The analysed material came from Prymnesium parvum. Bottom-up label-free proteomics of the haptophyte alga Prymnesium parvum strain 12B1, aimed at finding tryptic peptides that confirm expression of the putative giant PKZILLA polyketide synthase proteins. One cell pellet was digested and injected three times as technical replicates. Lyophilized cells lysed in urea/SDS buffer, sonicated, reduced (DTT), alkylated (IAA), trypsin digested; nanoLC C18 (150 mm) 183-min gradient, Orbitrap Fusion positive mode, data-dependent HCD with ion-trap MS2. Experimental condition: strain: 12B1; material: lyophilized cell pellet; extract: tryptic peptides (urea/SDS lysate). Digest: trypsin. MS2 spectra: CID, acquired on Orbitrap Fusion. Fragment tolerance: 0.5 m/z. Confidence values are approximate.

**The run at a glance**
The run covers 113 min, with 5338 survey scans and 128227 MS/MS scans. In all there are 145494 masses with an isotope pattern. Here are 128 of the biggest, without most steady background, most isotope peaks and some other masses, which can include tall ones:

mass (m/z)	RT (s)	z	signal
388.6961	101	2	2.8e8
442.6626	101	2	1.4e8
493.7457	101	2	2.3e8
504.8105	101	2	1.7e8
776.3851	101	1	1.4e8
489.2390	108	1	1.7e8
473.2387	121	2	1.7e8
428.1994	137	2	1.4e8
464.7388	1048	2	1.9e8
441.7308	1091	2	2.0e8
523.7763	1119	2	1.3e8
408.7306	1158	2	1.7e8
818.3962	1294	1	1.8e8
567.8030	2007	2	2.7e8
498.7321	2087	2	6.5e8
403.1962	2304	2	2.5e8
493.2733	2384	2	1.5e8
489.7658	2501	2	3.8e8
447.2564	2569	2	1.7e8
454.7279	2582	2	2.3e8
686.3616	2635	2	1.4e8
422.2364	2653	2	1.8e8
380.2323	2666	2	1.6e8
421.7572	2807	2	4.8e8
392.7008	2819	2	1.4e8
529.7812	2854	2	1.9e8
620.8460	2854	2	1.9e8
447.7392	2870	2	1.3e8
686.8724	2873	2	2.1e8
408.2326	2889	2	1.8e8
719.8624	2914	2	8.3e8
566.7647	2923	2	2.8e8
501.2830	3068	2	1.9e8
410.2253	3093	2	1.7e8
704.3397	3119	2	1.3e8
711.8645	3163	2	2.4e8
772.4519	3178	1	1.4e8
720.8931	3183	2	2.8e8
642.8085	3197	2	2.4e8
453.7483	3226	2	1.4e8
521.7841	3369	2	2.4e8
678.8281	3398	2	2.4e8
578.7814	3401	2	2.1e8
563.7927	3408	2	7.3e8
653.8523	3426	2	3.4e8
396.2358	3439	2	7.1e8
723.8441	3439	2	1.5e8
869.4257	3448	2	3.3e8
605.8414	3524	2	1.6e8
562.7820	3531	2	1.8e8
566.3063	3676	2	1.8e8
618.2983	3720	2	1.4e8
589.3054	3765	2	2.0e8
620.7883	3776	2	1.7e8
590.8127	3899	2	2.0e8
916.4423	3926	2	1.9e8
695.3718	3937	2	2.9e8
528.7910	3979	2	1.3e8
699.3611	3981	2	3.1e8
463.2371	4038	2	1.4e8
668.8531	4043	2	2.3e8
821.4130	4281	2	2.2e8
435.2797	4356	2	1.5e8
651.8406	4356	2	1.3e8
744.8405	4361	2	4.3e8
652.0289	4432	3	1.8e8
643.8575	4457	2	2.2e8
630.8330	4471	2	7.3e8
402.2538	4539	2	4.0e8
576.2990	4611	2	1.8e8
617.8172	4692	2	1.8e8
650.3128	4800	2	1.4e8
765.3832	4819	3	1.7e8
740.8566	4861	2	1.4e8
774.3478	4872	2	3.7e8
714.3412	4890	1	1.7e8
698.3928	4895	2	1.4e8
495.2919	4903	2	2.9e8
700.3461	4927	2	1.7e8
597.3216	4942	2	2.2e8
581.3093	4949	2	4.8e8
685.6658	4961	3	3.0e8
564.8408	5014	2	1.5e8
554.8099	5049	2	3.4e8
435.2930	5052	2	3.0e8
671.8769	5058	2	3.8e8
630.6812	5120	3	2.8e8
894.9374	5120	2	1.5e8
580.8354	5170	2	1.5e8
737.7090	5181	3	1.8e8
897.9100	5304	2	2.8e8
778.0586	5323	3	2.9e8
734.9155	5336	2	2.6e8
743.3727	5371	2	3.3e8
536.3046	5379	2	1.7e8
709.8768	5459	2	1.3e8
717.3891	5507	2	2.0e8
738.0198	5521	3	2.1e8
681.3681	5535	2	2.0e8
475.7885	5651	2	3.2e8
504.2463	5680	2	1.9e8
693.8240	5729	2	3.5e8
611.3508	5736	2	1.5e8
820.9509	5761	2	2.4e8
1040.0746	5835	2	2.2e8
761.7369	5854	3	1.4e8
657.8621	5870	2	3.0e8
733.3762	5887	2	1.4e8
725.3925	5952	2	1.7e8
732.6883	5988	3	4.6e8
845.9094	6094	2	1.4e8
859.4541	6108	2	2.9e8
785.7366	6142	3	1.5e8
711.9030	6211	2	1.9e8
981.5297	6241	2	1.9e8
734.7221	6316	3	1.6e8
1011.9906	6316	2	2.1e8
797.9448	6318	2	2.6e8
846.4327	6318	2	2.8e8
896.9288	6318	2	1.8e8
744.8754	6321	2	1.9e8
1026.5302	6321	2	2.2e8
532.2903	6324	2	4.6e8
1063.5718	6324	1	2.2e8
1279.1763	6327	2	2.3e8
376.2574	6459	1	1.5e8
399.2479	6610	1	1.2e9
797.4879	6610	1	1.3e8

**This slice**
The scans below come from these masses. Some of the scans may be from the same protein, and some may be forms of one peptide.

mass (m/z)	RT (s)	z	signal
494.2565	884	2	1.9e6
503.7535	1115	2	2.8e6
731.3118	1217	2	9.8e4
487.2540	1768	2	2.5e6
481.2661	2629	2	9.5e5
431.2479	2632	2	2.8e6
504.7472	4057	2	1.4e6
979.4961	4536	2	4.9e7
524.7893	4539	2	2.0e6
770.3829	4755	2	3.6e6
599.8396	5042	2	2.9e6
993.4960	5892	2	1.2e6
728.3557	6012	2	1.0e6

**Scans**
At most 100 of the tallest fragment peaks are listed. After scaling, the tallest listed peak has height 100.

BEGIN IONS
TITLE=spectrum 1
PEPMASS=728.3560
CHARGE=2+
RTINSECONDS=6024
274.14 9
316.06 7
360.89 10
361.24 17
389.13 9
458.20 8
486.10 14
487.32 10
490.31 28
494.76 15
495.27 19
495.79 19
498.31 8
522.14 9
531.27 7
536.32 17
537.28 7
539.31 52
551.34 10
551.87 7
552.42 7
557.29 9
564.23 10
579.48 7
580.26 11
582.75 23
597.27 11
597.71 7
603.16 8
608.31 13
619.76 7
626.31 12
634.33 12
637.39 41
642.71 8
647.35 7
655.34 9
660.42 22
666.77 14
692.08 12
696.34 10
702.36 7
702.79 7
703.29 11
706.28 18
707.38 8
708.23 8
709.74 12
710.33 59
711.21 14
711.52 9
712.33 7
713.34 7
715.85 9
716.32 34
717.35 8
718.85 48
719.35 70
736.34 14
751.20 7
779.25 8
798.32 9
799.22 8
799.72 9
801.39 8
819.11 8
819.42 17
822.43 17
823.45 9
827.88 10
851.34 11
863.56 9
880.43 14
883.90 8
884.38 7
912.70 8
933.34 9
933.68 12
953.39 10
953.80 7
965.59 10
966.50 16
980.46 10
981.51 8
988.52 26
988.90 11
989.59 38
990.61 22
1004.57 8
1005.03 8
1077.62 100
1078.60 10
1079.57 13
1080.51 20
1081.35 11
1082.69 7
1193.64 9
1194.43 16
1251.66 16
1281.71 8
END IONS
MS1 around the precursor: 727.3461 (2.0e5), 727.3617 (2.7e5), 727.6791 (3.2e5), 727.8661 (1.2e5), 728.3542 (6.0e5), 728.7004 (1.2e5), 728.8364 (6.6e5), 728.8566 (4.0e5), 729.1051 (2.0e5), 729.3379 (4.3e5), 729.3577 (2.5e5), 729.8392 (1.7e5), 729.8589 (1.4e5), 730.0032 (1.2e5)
Sequence: GFSSPEDVFTTLR - high, 99%
Fragment assignments:
274.14: b3-H2O
361.24: b4-H2O
458.20: b5-H2O
490.31: y4
539.31: y9²⁺
626.31: y11²⁺
637.39: y5
702.36: b7-H2O
719.35: precursor-H2O²⁺
736.34: y6
801.39: b8-H2O
819.42: b8
966.50: b9
980.46: y8
981.51: y8 M+1
1077.62: y9
1078.60: y9 M+1
1251.66: y11
1281.71: b12

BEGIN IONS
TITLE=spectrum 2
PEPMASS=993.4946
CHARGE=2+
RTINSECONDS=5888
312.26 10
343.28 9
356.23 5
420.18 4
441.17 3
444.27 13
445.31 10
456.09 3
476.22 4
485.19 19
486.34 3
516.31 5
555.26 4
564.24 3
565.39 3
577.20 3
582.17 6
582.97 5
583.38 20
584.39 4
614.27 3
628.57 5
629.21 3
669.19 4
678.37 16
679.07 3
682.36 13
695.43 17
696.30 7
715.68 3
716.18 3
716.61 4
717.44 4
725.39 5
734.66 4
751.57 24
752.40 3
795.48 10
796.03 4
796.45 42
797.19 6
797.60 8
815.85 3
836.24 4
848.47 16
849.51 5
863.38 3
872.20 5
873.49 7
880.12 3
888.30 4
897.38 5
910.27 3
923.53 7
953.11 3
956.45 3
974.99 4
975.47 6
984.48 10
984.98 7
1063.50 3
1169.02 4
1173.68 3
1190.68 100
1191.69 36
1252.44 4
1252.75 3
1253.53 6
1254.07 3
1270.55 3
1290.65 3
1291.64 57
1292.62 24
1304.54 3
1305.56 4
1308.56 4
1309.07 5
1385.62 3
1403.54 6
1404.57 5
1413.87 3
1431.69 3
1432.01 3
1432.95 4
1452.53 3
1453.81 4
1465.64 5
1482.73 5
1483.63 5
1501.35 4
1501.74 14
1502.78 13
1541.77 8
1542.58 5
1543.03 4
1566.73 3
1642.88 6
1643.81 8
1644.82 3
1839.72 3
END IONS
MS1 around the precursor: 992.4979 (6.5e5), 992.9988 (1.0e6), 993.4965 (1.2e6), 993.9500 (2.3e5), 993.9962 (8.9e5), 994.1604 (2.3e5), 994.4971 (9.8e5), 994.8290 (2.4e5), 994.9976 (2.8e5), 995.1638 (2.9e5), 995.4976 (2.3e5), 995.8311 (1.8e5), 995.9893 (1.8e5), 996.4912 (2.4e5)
Sequence: (fo)-LVDEPITPSSAGLTTEEAK - fairly high, 90%
Fragment assignments:
356.23: b3
476.22: y4
485.19: b4
486.34: b4 M+1
564.24: b5-H2O
577.20: y5
678.37: y6
695.43: b6
696.30: b6 M+1
751.57: y15²⁺
796.45: b7
848.47: y8
849.51: y8 M+1
873.49: y17²⁺
984.48: precursor-H2O²⁺
1173.68: y12-NH3
1190.68: y12
1191.69: y12 M+1
1290.65: b13-H2O
1291.64: y13
1292.62: y13 M+1
1501.74: y15
1502.78: y15 M+1

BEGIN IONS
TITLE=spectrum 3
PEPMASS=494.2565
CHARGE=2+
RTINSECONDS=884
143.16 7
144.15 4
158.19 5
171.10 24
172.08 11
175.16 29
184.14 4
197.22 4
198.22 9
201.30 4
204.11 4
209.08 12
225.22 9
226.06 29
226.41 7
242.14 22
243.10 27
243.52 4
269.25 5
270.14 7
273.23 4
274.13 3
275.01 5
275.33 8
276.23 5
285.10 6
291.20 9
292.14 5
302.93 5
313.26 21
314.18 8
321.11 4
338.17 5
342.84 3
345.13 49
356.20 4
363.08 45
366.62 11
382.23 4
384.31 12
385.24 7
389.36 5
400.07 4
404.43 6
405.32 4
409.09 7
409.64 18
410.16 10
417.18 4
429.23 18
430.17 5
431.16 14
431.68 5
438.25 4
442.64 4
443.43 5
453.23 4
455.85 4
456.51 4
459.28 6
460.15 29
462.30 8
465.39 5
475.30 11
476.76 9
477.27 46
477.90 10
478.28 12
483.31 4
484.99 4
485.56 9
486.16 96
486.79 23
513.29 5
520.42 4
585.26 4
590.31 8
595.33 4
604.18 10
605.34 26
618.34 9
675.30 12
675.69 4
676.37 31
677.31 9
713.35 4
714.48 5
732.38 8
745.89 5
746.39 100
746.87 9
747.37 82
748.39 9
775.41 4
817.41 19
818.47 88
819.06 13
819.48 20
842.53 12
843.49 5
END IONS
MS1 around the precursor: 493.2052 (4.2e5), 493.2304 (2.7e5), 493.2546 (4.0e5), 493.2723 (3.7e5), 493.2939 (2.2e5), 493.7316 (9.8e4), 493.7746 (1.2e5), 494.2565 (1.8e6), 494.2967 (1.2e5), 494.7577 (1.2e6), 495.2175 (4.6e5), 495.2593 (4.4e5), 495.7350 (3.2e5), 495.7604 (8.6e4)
Sequence: AVAAAEAEGAK - high, 99%
Fragment assignments:
143.16: a2
171.10: b2
242.14: b3
313.26: b4
384.31: b5
475.30: y5
485.56: precursor-H2O²⁺
486.16: precursor-NH3²⁺
513.29: b6
604.18: y6
675.30: y7
713.35: b8
746.39: y8
817.41: y9

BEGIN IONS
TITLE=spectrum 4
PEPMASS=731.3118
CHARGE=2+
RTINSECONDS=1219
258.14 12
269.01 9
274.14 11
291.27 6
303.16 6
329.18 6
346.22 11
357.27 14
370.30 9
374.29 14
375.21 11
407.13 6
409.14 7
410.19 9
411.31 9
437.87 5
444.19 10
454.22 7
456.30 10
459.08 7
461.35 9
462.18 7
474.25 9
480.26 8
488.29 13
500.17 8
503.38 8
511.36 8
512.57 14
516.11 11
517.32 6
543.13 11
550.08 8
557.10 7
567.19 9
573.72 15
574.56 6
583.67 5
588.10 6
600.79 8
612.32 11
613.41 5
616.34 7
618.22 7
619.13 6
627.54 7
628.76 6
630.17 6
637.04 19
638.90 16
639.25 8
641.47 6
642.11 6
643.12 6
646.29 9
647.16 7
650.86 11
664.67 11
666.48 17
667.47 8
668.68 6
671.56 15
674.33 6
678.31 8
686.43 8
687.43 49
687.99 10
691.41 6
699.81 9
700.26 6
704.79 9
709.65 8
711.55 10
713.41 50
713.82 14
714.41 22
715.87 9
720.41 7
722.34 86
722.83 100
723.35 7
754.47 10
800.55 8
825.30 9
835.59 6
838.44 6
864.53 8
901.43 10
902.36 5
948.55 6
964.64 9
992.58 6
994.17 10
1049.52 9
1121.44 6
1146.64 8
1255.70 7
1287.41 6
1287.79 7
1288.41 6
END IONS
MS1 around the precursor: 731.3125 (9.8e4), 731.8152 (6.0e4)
Sequence: EGEPSHAEYSAER - high, 99%
Fragment assignments:
357.27: y3-H2O
444.19: y4-H2O
500.17: b5
573.72: y10²⁺
722.34: precursor-H2O²⁺
754.47: y6
825.30: y7
1049.52: y9
1146.64: y10
1287.41: b12

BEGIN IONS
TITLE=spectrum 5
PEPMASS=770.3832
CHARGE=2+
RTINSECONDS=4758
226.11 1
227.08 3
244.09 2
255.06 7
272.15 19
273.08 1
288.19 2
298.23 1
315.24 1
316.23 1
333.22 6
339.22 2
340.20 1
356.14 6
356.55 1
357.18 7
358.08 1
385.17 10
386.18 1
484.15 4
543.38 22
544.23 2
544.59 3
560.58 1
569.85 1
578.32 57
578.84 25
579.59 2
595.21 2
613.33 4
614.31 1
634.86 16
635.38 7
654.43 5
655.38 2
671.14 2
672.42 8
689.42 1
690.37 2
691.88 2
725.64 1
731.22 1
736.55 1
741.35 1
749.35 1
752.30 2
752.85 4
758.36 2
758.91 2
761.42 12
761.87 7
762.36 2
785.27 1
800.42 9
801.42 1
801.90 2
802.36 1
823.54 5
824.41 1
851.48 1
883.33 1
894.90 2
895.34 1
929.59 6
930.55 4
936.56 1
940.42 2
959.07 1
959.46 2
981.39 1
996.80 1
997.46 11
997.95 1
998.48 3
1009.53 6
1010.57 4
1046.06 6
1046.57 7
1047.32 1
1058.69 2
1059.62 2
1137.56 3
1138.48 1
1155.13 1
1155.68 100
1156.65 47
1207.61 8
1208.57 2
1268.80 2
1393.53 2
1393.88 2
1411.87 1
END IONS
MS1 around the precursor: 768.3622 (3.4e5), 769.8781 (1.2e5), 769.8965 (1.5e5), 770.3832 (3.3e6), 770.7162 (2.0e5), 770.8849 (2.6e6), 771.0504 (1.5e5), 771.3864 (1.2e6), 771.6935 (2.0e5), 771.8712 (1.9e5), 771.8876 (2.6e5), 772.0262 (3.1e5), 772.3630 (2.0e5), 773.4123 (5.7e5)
Sequence: (fo)-NEIPEEKEPLWK - fairly high, 85% / another sequence or form - very low, 15%
Fragment assignments:
244.09: a2
255.06: b2-NH3
272.15: b2
333.22: y2
357.18: a3
385.17: b3
386.18: b3 M+1
543.38: y4
544.23: y4 M+1
578.32: y9²⁺
634.86: y10²⁺
654.43: y5-H2O
672.42: y5
761.42: precursor-H2O²⁺
800.42: y6
801.42: y6 M+1
929.59: y7
930.55: y7 M+1
997.46: b8
1137.56: y9-H2O
1138.48: y9-H2O M+1
1155.68: y9
1156.65: y9 M+1
1207.61: b10
1208.57: b10 M+1

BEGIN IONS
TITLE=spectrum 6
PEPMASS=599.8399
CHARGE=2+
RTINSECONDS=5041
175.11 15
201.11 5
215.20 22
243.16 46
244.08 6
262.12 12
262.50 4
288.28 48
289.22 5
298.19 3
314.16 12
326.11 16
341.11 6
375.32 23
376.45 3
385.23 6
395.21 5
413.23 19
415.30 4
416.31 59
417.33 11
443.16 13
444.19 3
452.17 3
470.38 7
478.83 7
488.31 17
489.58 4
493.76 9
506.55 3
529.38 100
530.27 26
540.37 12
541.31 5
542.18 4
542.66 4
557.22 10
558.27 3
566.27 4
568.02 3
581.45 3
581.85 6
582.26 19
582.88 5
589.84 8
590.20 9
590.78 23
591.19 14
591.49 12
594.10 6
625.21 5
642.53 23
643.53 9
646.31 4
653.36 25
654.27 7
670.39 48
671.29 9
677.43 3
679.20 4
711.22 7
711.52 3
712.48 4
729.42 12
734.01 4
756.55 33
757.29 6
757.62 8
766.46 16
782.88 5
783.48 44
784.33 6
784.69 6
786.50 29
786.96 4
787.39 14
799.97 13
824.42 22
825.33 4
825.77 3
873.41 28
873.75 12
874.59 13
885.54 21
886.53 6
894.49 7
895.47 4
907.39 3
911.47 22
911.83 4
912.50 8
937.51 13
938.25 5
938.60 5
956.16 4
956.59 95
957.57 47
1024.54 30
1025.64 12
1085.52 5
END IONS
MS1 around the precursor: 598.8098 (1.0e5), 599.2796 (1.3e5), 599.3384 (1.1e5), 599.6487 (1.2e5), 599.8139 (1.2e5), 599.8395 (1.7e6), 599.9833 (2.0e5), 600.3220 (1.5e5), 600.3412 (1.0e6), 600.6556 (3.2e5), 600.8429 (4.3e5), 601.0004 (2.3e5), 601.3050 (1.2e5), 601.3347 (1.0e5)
Sequence: IEAENILQIR - high, 99%
Fragment assignments:
175.11: y1
215.20: a2
243.16: b2
288.28: y2
314.16: b3
415.30: a4
416.31: y3
417.33: y3 M+1
443.16: b4
444.19: b4 M+1
478.83: y8²⁺
529.38: y4
530.27: y4 M+1
557.22: b5
558.27: b5 M+1
590.78: precursor-H2O²⁺
642.53: y5
643.53: y5 M+1
653.36: b6-NH3
654.27: b6-NH3 M+1
670.39: b6
671.29: b6 M+1
756.55: y6
766.46: b7-NH3
783.48: b7
784.33: b7 M+1
885.54: y7
886.53: y7 M+1
894.49: b8-NH3
895.47: b8-NH3 M+1
911.47: b8
956.59: y8
957.57: y8 M+1
1024.54: b9
1025.64: b9 M+1

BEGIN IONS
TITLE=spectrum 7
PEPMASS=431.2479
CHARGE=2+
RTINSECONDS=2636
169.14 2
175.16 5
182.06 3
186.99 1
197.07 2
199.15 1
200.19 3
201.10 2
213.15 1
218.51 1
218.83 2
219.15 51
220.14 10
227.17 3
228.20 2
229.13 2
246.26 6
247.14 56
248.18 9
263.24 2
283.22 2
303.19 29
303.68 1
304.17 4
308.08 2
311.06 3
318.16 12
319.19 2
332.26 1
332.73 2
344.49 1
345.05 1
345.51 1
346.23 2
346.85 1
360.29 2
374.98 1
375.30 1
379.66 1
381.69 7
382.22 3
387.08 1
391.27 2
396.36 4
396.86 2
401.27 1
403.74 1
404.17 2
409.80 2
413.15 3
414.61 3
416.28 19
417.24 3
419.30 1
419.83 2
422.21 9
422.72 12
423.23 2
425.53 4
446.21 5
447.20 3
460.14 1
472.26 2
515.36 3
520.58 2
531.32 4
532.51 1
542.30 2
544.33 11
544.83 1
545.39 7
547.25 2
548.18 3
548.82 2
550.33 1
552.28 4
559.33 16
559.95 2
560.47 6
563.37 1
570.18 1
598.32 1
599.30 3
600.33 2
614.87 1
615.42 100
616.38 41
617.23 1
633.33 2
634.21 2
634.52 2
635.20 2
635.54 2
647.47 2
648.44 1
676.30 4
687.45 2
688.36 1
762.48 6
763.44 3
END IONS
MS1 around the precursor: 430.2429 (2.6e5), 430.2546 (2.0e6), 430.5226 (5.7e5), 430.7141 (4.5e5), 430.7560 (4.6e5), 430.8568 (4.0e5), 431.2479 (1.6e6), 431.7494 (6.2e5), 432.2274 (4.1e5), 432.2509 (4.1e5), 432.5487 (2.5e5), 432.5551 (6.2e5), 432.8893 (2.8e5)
Sequence: VFAQIGAR - high, 99%
Fragment assignments:
175.16: y1
219.15: a2
246.26: y2
247.14: b2
303.19: y3
318.16: b3
416.28: y4
417.24: y4 M+1
422.21: precursor-H2O²⁺
446.21: b4
544.33: y5
559.33: b5
599.30: b6-NH3
615.42: y6
687.45: b7
762.48: y7
763.44: y7 M+1

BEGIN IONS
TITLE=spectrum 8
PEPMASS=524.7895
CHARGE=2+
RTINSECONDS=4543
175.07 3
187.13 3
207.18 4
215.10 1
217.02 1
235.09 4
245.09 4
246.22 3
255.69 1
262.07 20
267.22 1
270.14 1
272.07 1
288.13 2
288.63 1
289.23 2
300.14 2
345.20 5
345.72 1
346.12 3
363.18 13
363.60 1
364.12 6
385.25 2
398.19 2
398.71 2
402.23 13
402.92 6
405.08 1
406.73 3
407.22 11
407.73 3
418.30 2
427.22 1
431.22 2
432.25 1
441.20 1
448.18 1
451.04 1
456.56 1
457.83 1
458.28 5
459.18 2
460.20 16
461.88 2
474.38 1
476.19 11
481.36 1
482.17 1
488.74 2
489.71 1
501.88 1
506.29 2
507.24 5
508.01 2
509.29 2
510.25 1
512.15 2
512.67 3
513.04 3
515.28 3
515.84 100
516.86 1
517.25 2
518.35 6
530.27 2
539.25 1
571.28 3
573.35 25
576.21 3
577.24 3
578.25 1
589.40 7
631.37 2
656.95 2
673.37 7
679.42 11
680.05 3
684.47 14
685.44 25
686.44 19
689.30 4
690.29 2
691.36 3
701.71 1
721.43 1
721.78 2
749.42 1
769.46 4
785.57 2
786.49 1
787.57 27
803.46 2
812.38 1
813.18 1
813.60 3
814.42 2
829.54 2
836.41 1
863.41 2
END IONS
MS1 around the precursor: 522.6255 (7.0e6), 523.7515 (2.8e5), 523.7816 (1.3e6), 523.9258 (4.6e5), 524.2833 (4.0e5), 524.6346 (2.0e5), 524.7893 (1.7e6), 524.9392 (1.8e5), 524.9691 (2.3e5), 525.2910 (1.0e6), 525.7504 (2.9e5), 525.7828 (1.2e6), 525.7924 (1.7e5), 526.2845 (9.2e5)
Sequence: FNTLIDVAR - high, 99%
Fragment assignments:
175.07: y1
245.09: b2-NH3
262.07: b2
363.18: b3
458.28: b4-H2O
459.18: b4-H2O M+1
460.20: y4
476.19: b4
515.84: precursor-H2O²⁺
571.28: b5-H2O
573.35: y5
589.40: b5
769.46: y7-H2O
787.57: y7

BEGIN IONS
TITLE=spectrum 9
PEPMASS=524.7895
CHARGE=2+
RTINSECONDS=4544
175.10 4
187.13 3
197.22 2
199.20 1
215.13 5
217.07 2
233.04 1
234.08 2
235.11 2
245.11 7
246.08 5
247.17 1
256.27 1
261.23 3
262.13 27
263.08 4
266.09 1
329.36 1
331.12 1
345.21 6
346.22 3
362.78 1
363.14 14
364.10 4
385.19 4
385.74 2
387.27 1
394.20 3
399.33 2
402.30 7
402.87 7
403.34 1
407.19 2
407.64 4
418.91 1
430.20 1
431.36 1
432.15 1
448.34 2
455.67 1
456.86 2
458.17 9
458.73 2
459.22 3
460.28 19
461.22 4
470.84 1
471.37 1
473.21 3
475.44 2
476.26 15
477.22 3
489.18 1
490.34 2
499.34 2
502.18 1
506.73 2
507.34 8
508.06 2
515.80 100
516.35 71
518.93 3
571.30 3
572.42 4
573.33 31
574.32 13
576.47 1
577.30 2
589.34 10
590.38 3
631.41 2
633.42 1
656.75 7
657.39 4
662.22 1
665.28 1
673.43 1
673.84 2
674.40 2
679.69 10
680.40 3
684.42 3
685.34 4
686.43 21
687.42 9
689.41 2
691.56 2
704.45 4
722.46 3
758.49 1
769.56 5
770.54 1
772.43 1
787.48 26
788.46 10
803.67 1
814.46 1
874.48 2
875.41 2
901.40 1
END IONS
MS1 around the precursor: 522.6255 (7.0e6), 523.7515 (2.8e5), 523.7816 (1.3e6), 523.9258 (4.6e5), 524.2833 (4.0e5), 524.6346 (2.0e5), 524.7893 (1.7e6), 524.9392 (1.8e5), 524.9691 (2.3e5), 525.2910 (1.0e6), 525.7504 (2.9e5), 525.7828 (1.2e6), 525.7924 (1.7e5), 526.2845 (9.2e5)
Same precursor as scan 8 and at about the same time. Recurring here: scan 8's b2, b3, b4, b5, y1, y4, y5 and y7.
Sequence: FNTLIDVAR - high, 99%
Fragment assignments:
175.10: y1
245.11: b2-NH3
262.13: b2
363.14: b3
364.10: b3 M+1
394.20: y7²⁺
458.17: b4-H2O
460.28: y4
461.22: y4 M+1
476.26: b4
477.22: b4 M+1
515.80: precursor-H2O²⁺
571.30: b5-H2O
573.33: y5
574.32: y5 M+1
589.34: b5
590.38: b5 M+1
686.43: y6
687.42: y6 M+1
704.45: b6
787.48: y7
788.46: y7 M+1

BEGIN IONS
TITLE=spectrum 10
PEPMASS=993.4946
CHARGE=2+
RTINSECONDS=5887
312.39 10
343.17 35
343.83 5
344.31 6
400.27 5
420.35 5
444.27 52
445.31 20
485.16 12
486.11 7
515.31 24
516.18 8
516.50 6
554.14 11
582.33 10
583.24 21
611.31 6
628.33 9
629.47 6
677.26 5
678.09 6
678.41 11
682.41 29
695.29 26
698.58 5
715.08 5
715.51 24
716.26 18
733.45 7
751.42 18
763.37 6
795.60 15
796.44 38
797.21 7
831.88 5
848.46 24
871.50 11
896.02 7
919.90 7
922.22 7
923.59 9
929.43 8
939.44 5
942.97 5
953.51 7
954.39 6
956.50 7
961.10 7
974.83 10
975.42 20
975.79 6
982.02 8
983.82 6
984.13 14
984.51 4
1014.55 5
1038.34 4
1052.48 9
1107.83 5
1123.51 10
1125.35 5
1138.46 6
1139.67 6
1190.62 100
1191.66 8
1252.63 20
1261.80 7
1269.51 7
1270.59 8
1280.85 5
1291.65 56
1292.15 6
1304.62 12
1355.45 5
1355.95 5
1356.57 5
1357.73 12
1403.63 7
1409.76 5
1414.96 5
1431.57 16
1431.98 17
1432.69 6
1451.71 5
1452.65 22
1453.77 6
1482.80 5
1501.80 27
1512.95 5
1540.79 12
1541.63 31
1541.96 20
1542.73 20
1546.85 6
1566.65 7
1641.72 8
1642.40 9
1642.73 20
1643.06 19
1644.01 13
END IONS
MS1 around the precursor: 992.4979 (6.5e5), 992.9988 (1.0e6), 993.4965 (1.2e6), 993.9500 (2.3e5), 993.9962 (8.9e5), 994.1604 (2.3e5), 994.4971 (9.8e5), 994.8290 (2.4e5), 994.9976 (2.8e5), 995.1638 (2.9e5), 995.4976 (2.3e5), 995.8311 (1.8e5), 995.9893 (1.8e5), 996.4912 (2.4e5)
Sequence: (fo)-LVDEPITPSSAGLTTEEAK - low, 40% / another sequence or form - low, 60%
Fragment assignments:
485.16: b4
582.33: b5
678.41: y6
695.29: b6
751.42: y15²⁺
796.44: b7
848.46: y8
984.51: precursor-H2O²⁺
1138.46: b11
1190.62: y12
1191.66: y12 M+1
1291.65: y13
1409.76: b14
1482.80: a15
1501.80: y15

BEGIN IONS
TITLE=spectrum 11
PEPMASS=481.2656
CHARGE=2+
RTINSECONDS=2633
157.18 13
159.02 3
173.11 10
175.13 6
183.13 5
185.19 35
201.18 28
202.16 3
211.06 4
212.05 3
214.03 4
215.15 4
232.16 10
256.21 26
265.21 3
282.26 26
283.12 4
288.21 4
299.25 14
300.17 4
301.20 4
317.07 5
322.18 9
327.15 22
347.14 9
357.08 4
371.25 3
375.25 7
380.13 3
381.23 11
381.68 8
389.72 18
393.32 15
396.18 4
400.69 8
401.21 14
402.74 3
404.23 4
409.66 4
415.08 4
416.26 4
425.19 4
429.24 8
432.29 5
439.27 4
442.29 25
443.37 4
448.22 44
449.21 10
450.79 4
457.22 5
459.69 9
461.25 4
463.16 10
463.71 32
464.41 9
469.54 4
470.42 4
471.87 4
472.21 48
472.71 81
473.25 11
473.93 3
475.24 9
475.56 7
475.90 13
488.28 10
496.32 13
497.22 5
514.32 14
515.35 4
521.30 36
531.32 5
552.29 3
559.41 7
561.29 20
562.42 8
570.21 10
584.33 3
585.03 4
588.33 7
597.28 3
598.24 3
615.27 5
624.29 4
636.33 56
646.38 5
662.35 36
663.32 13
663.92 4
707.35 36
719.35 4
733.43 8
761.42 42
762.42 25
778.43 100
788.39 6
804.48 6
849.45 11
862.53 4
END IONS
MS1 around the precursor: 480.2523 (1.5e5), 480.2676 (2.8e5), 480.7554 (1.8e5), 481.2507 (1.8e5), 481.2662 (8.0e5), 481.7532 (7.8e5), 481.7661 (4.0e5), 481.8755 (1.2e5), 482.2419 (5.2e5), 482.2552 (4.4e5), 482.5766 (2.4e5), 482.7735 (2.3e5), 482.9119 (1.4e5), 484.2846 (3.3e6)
Sequence: VTVTLTDGR - high, 99%
Fragment assignments:
157.18: y1-H2O
173.11: a2
175.13: y1
183.13: b2-H2O
201.18: b2
215.15: y2-NH3
232.16: y2
282.26: b3-H2O
347.14: y3
381.23: y7²⁺
401.21: b4
448.22: y4
449.21: y4 M+1
472.21: precursor-H2O²⁺
496.32: b5-H2O
497.22: b5-H2O M+1
514.32: b5
515.35: b5 M+1
561.29: y5
562.42: y5 M+1
597.28: b6-H2O
662.35: y6
663.32: y6 M+1
761.42: y7
762.42: y7 M+1
862.53: y8

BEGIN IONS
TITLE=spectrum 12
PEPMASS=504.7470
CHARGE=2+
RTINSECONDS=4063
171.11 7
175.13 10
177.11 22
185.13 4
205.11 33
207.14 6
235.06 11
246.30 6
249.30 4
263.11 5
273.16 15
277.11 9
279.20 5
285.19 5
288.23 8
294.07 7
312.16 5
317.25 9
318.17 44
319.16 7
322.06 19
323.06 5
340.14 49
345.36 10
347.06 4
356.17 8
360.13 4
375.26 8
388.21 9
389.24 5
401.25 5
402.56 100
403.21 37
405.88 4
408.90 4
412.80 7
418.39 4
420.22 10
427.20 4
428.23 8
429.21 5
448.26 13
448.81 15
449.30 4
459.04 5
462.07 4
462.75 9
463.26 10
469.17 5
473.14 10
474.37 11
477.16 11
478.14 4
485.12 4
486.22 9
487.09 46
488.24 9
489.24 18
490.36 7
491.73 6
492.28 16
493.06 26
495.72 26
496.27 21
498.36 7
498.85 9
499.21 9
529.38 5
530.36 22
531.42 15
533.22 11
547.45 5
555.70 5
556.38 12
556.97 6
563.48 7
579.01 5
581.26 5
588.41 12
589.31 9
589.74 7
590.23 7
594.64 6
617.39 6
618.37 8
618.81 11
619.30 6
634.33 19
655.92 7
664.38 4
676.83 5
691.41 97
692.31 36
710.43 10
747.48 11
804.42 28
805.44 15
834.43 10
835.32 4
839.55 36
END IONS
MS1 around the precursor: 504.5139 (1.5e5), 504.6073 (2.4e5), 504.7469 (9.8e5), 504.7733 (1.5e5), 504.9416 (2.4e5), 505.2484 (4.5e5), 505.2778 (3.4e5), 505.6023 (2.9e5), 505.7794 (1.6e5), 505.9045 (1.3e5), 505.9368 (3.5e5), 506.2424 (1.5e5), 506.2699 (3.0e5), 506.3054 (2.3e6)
Sequence: GFIGEC(cam)GLR - low, 50% / GFLGEC(cam)GLR - low, 50%
The sequence fits with Ile and with Leu.
Fragment assignments (top candidate):
175.13: y1
177.11: a2
205.11: b2
288.23: y2
318.17: b3
345.36: y3
375.26: b4
402.56: y7²⁺
486.22: b5-H2O
495.72: precursor-H2O²⁺
634.33: y5
664.38: b6
691.41: y6
692.31: y6 M+1
804.42: y7
805.44: y7 M+1
834.43: b8
835.32: b8 M+1

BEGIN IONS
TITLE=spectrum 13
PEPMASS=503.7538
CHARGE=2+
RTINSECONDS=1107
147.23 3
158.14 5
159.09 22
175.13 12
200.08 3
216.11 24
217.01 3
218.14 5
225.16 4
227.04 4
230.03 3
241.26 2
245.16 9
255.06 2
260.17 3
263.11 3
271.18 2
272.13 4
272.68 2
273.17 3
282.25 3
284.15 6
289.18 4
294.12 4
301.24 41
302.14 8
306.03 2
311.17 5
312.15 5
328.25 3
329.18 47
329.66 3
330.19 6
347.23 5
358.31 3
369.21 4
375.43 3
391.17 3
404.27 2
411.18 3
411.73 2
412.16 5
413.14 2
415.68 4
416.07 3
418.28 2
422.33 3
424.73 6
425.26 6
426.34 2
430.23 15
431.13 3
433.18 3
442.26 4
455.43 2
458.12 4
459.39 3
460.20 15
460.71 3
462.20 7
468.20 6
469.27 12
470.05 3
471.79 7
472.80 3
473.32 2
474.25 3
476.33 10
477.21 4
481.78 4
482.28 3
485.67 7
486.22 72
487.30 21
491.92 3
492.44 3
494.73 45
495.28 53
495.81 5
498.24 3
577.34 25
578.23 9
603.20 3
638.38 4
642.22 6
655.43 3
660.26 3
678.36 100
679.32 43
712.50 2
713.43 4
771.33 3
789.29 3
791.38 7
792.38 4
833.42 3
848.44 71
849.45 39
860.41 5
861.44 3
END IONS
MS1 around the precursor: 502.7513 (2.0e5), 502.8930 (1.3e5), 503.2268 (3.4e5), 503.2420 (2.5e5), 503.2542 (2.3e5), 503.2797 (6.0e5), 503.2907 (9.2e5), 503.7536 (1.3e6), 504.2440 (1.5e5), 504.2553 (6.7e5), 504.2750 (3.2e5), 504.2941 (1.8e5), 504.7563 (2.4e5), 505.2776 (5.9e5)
Against scan 2, the neutral mass is about 979.48 Da lighter. The peaks in common include scan 2's y4, y5, y6 and y8.
Sequence: SAGLTTEEAK - high, 99%
Fragment assignments:
159.09: b2
216.11: b3
218.14: y2
301.24: a4
311.17: b4-H2O
329.18: b4
347.23: y3
430.23: b5
431.13: b5 M+1
460.20: y9²⁺
476.33: y4
477.21: y4 M+1
494.73: precursor-H2O²⁺
577.34: y5
578.23: y5 M+1
678.36: y6
679.32: y6 M+1
771.33: b8-H2O
789.29: b8
848.44: y8
849.45: y8 M+1
860.41: b9
861.44: b9 M+1

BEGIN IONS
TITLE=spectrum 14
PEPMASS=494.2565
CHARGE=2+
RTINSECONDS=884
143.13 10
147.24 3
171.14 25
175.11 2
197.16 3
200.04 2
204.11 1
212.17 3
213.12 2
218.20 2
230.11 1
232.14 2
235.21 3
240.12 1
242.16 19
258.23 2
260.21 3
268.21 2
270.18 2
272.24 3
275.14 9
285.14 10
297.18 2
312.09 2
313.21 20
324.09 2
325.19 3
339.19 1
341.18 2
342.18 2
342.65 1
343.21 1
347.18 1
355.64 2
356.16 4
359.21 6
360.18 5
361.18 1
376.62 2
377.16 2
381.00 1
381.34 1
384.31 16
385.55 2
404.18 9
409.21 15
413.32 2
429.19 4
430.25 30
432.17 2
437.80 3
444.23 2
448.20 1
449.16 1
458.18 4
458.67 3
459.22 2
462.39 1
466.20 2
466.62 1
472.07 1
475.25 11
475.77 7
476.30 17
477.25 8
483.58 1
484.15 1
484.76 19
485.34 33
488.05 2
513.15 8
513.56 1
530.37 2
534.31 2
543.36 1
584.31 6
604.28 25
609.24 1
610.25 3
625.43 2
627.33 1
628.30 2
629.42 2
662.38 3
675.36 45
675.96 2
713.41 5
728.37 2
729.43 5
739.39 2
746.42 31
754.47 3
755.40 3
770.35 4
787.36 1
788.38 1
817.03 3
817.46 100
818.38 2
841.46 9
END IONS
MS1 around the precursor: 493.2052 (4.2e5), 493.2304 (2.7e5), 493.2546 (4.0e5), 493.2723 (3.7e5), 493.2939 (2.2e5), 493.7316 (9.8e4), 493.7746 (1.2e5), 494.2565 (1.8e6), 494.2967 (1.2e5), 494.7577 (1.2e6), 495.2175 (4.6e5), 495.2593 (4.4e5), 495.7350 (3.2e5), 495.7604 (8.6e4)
Same precursor as scan 3 and at about the same time. The peaks in common include that scan's b4, b5, b8, y5, y6, y7, y8 and y9.
Sequence: AVAAAEAEGAK - high, 99%
Fragment assignments:
143.13: a2
147.24: y1
171.14: b2
218.20: y2
242.16: b3
258.23: y3-NH3
275.14: y3
285.14: a4
313.21: b4
384.31: b5
404.18: y4
409.21: y9²⁺
475.25: y5
485.34: precursor-H2O²⁺
584.31: b7
604.28: y6
675.36: y7
713.41: b8
729.43: y8-NH3
746.42: y8
770.35: b9
817.46: y9
818.38: y9 M+1
841.46: b10

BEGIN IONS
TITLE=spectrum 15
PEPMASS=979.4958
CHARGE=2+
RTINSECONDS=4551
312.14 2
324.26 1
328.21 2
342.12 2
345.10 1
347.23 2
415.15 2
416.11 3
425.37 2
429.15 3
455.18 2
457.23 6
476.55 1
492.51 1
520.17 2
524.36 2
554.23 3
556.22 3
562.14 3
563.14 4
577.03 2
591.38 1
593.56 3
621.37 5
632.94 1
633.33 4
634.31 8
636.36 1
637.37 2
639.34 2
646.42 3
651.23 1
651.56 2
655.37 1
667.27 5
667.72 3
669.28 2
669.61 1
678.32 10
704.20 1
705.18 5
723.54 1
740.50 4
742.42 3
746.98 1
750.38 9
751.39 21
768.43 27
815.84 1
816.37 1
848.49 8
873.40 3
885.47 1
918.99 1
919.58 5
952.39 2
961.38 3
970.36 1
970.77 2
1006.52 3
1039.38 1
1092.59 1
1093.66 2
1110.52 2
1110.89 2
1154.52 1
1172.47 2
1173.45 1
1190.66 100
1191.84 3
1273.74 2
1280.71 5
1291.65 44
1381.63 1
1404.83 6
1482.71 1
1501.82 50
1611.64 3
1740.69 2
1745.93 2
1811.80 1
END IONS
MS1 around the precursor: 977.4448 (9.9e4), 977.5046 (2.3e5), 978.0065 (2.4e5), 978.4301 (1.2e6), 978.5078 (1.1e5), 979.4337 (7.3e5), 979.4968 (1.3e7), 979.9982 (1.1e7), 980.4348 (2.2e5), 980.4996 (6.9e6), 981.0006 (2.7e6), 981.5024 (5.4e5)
Relative to scan 2, this peptide measures about 28.00 Da lighter. The peaks in common include scan 2's y6, y8, y12, y13, y15 and y17²⁺. Moved by the same mass: that scan's b4 to 457.23, b6 to 667.27, b7 to 768.43.
Sequence: LVDEPITPSSAGLTTEEAK - high, 99%
Fragment assignments:
347.23: y3
429.15: a4
457.23: b4
554.23: b5
637.37: y13-H2O²⁺
646.42: y13²⁺
667.27: b6
678.32: y6
740.50: a7
742.42: y15-H2O²⁺
750.38: b7-H2O
751.39: y15²⁺ or b7-NH3
768.43: b7
848.49: y8
873.40: y17²⁺
919.58: y9
952.39: b9
1006.52: y10
1172.47: y12-H2O
1173.45: y12-H2O M+1
1190.66: y12
1191.84: y12 M+1
1273.74: y13-H2O
1280.71: b13
1291.65: y13
1404.83: y14
1501.82: y15

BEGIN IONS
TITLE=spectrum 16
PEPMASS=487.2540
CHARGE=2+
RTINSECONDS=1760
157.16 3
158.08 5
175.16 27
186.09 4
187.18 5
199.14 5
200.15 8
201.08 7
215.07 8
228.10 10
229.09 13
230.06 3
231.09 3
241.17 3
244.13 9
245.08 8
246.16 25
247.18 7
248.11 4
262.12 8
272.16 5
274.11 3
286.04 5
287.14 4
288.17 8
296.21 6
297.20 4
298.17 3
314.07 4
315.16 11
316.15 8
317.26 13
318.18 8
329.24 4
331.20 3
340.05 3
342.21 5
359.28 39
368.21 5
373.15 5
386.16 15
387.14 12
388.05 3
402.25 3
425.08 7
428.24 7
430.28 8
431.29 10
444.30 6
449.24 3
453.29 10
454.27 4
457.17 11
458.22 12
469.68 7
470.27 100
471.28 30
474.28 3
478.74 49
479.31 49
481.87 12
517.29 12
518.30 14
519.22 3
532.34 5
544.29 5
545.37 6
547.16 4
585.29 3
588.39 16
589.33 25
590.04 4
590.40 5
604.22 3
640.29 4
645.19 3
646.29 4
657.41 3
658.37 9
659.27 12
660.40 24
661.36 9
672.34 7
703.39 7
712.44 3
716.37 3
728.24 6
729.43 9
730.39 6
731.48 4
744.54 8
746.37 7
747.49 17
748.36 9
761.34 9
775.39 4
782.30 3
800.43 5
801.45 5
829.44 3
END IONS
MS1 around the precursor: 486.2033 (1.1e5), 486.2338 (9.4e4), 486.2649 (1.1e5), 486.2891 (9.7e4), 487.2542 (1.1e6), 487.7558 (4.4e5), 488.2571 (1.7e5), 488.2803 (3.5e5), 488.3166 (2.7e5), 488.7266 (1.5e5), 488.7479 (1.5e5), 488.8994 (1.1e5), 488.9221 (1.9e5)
Sequence: GDAAAASLAAR - high, 99%
Fragment assignments:
158.08: y1-NH3
175.16: y1
228.10: y2-H2O
229.09: y2-NH3
244.13: b3
246.16: y2
315.16: b4
317.26: y3
368.21: b5-H2O
386.16: b5
430.28: y4
457.17: b6
478.74: precursor-H2O²⁺
517.29: y5
544.29: b7
588.39: y6
657.41: b8
659.27: y7
712.44: y8-H2O
801.45: y9

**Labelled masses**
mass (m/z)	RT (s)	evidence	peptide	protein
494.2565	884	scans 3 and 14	AVAAAEAEGAK	Aminotransferase class I/classII large domain-containing protein (A0AB34J8B1)
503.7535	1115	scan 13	SAGLTTEEAK	Plasma membrane ATPase (A0AB34IDV0)
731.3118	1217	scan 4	EGEPSHAEYSAER	Aminotransferase class I/classII large domain-containing protein (A0AB34J8B1)
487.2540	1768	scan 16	GDAAAASLAAR	Aminotransferase class I/classII large domain-containing protein (A0AB34J8B1)
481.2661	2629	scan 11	VTVTLTDGR	PDZ domain-containing protein (A0AB34K788)
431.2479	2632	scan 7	VFAQIGAR	SCP2 domain-containing protein (A0AB34IJV2)
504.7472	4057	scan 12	GFIGEC(cam)GLR (I or L uncertain)	Aminotransferase class I/classII large domain-containing protein (A0AB34J8B1)
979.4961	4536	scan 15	LVDEPITPSSAGLTTEEAK	Plasma membrane ATPase (A0AB34IDV0)
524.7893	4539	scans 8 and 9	FNTLIDVAR	SCP2 domain-containing protein (A0AB34IJV2)
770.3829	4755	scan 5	(fo)-NEIPEEKEPLWK	Plasma membrane ATPase (A0AB34IDV0)
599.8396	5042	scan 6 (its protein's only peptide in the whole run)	IEAENILQIR	ATP-dependent Clp protease proteolytic subunit (A0AB34JB78) (rests on one peptide)
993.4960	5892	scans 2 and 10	(fo)-LVDEPITPSSAGLTTEEAK	Plasma membrane ATPase (A0AB34IDV0)
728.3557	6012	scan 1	GFSSPEDVFTTLR	SCP2 domain-containing protein (A0AB34IJV2)

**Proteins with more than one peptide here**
- Scans 1, 7, 8 and 9: 3 peptides of SCP2 domain-containing protein (AB1Y20_011693, A0AB34IJV2). These scans cover residues 2-14, 103-111 and 144-151 of its 252 residues.
- Scans 2, 5, 13 and 15: 3 peptides of Plasma membrane ATPase (AB1Y20_014485, A0AB34IDV0). These scans cover residues 7-25 and 34-45 of its 885 residues. Scan 10 may belong here too.
- Scans 3, 4, 12, 14 and 16: 4 peptides of Aminotransferase class I/classII large domain-containing protein (AB1Y20_003887, A0AB34J8B1). These scans cover residues 319-329, 341-349, 393-405 and 450-460 of its 522 residues.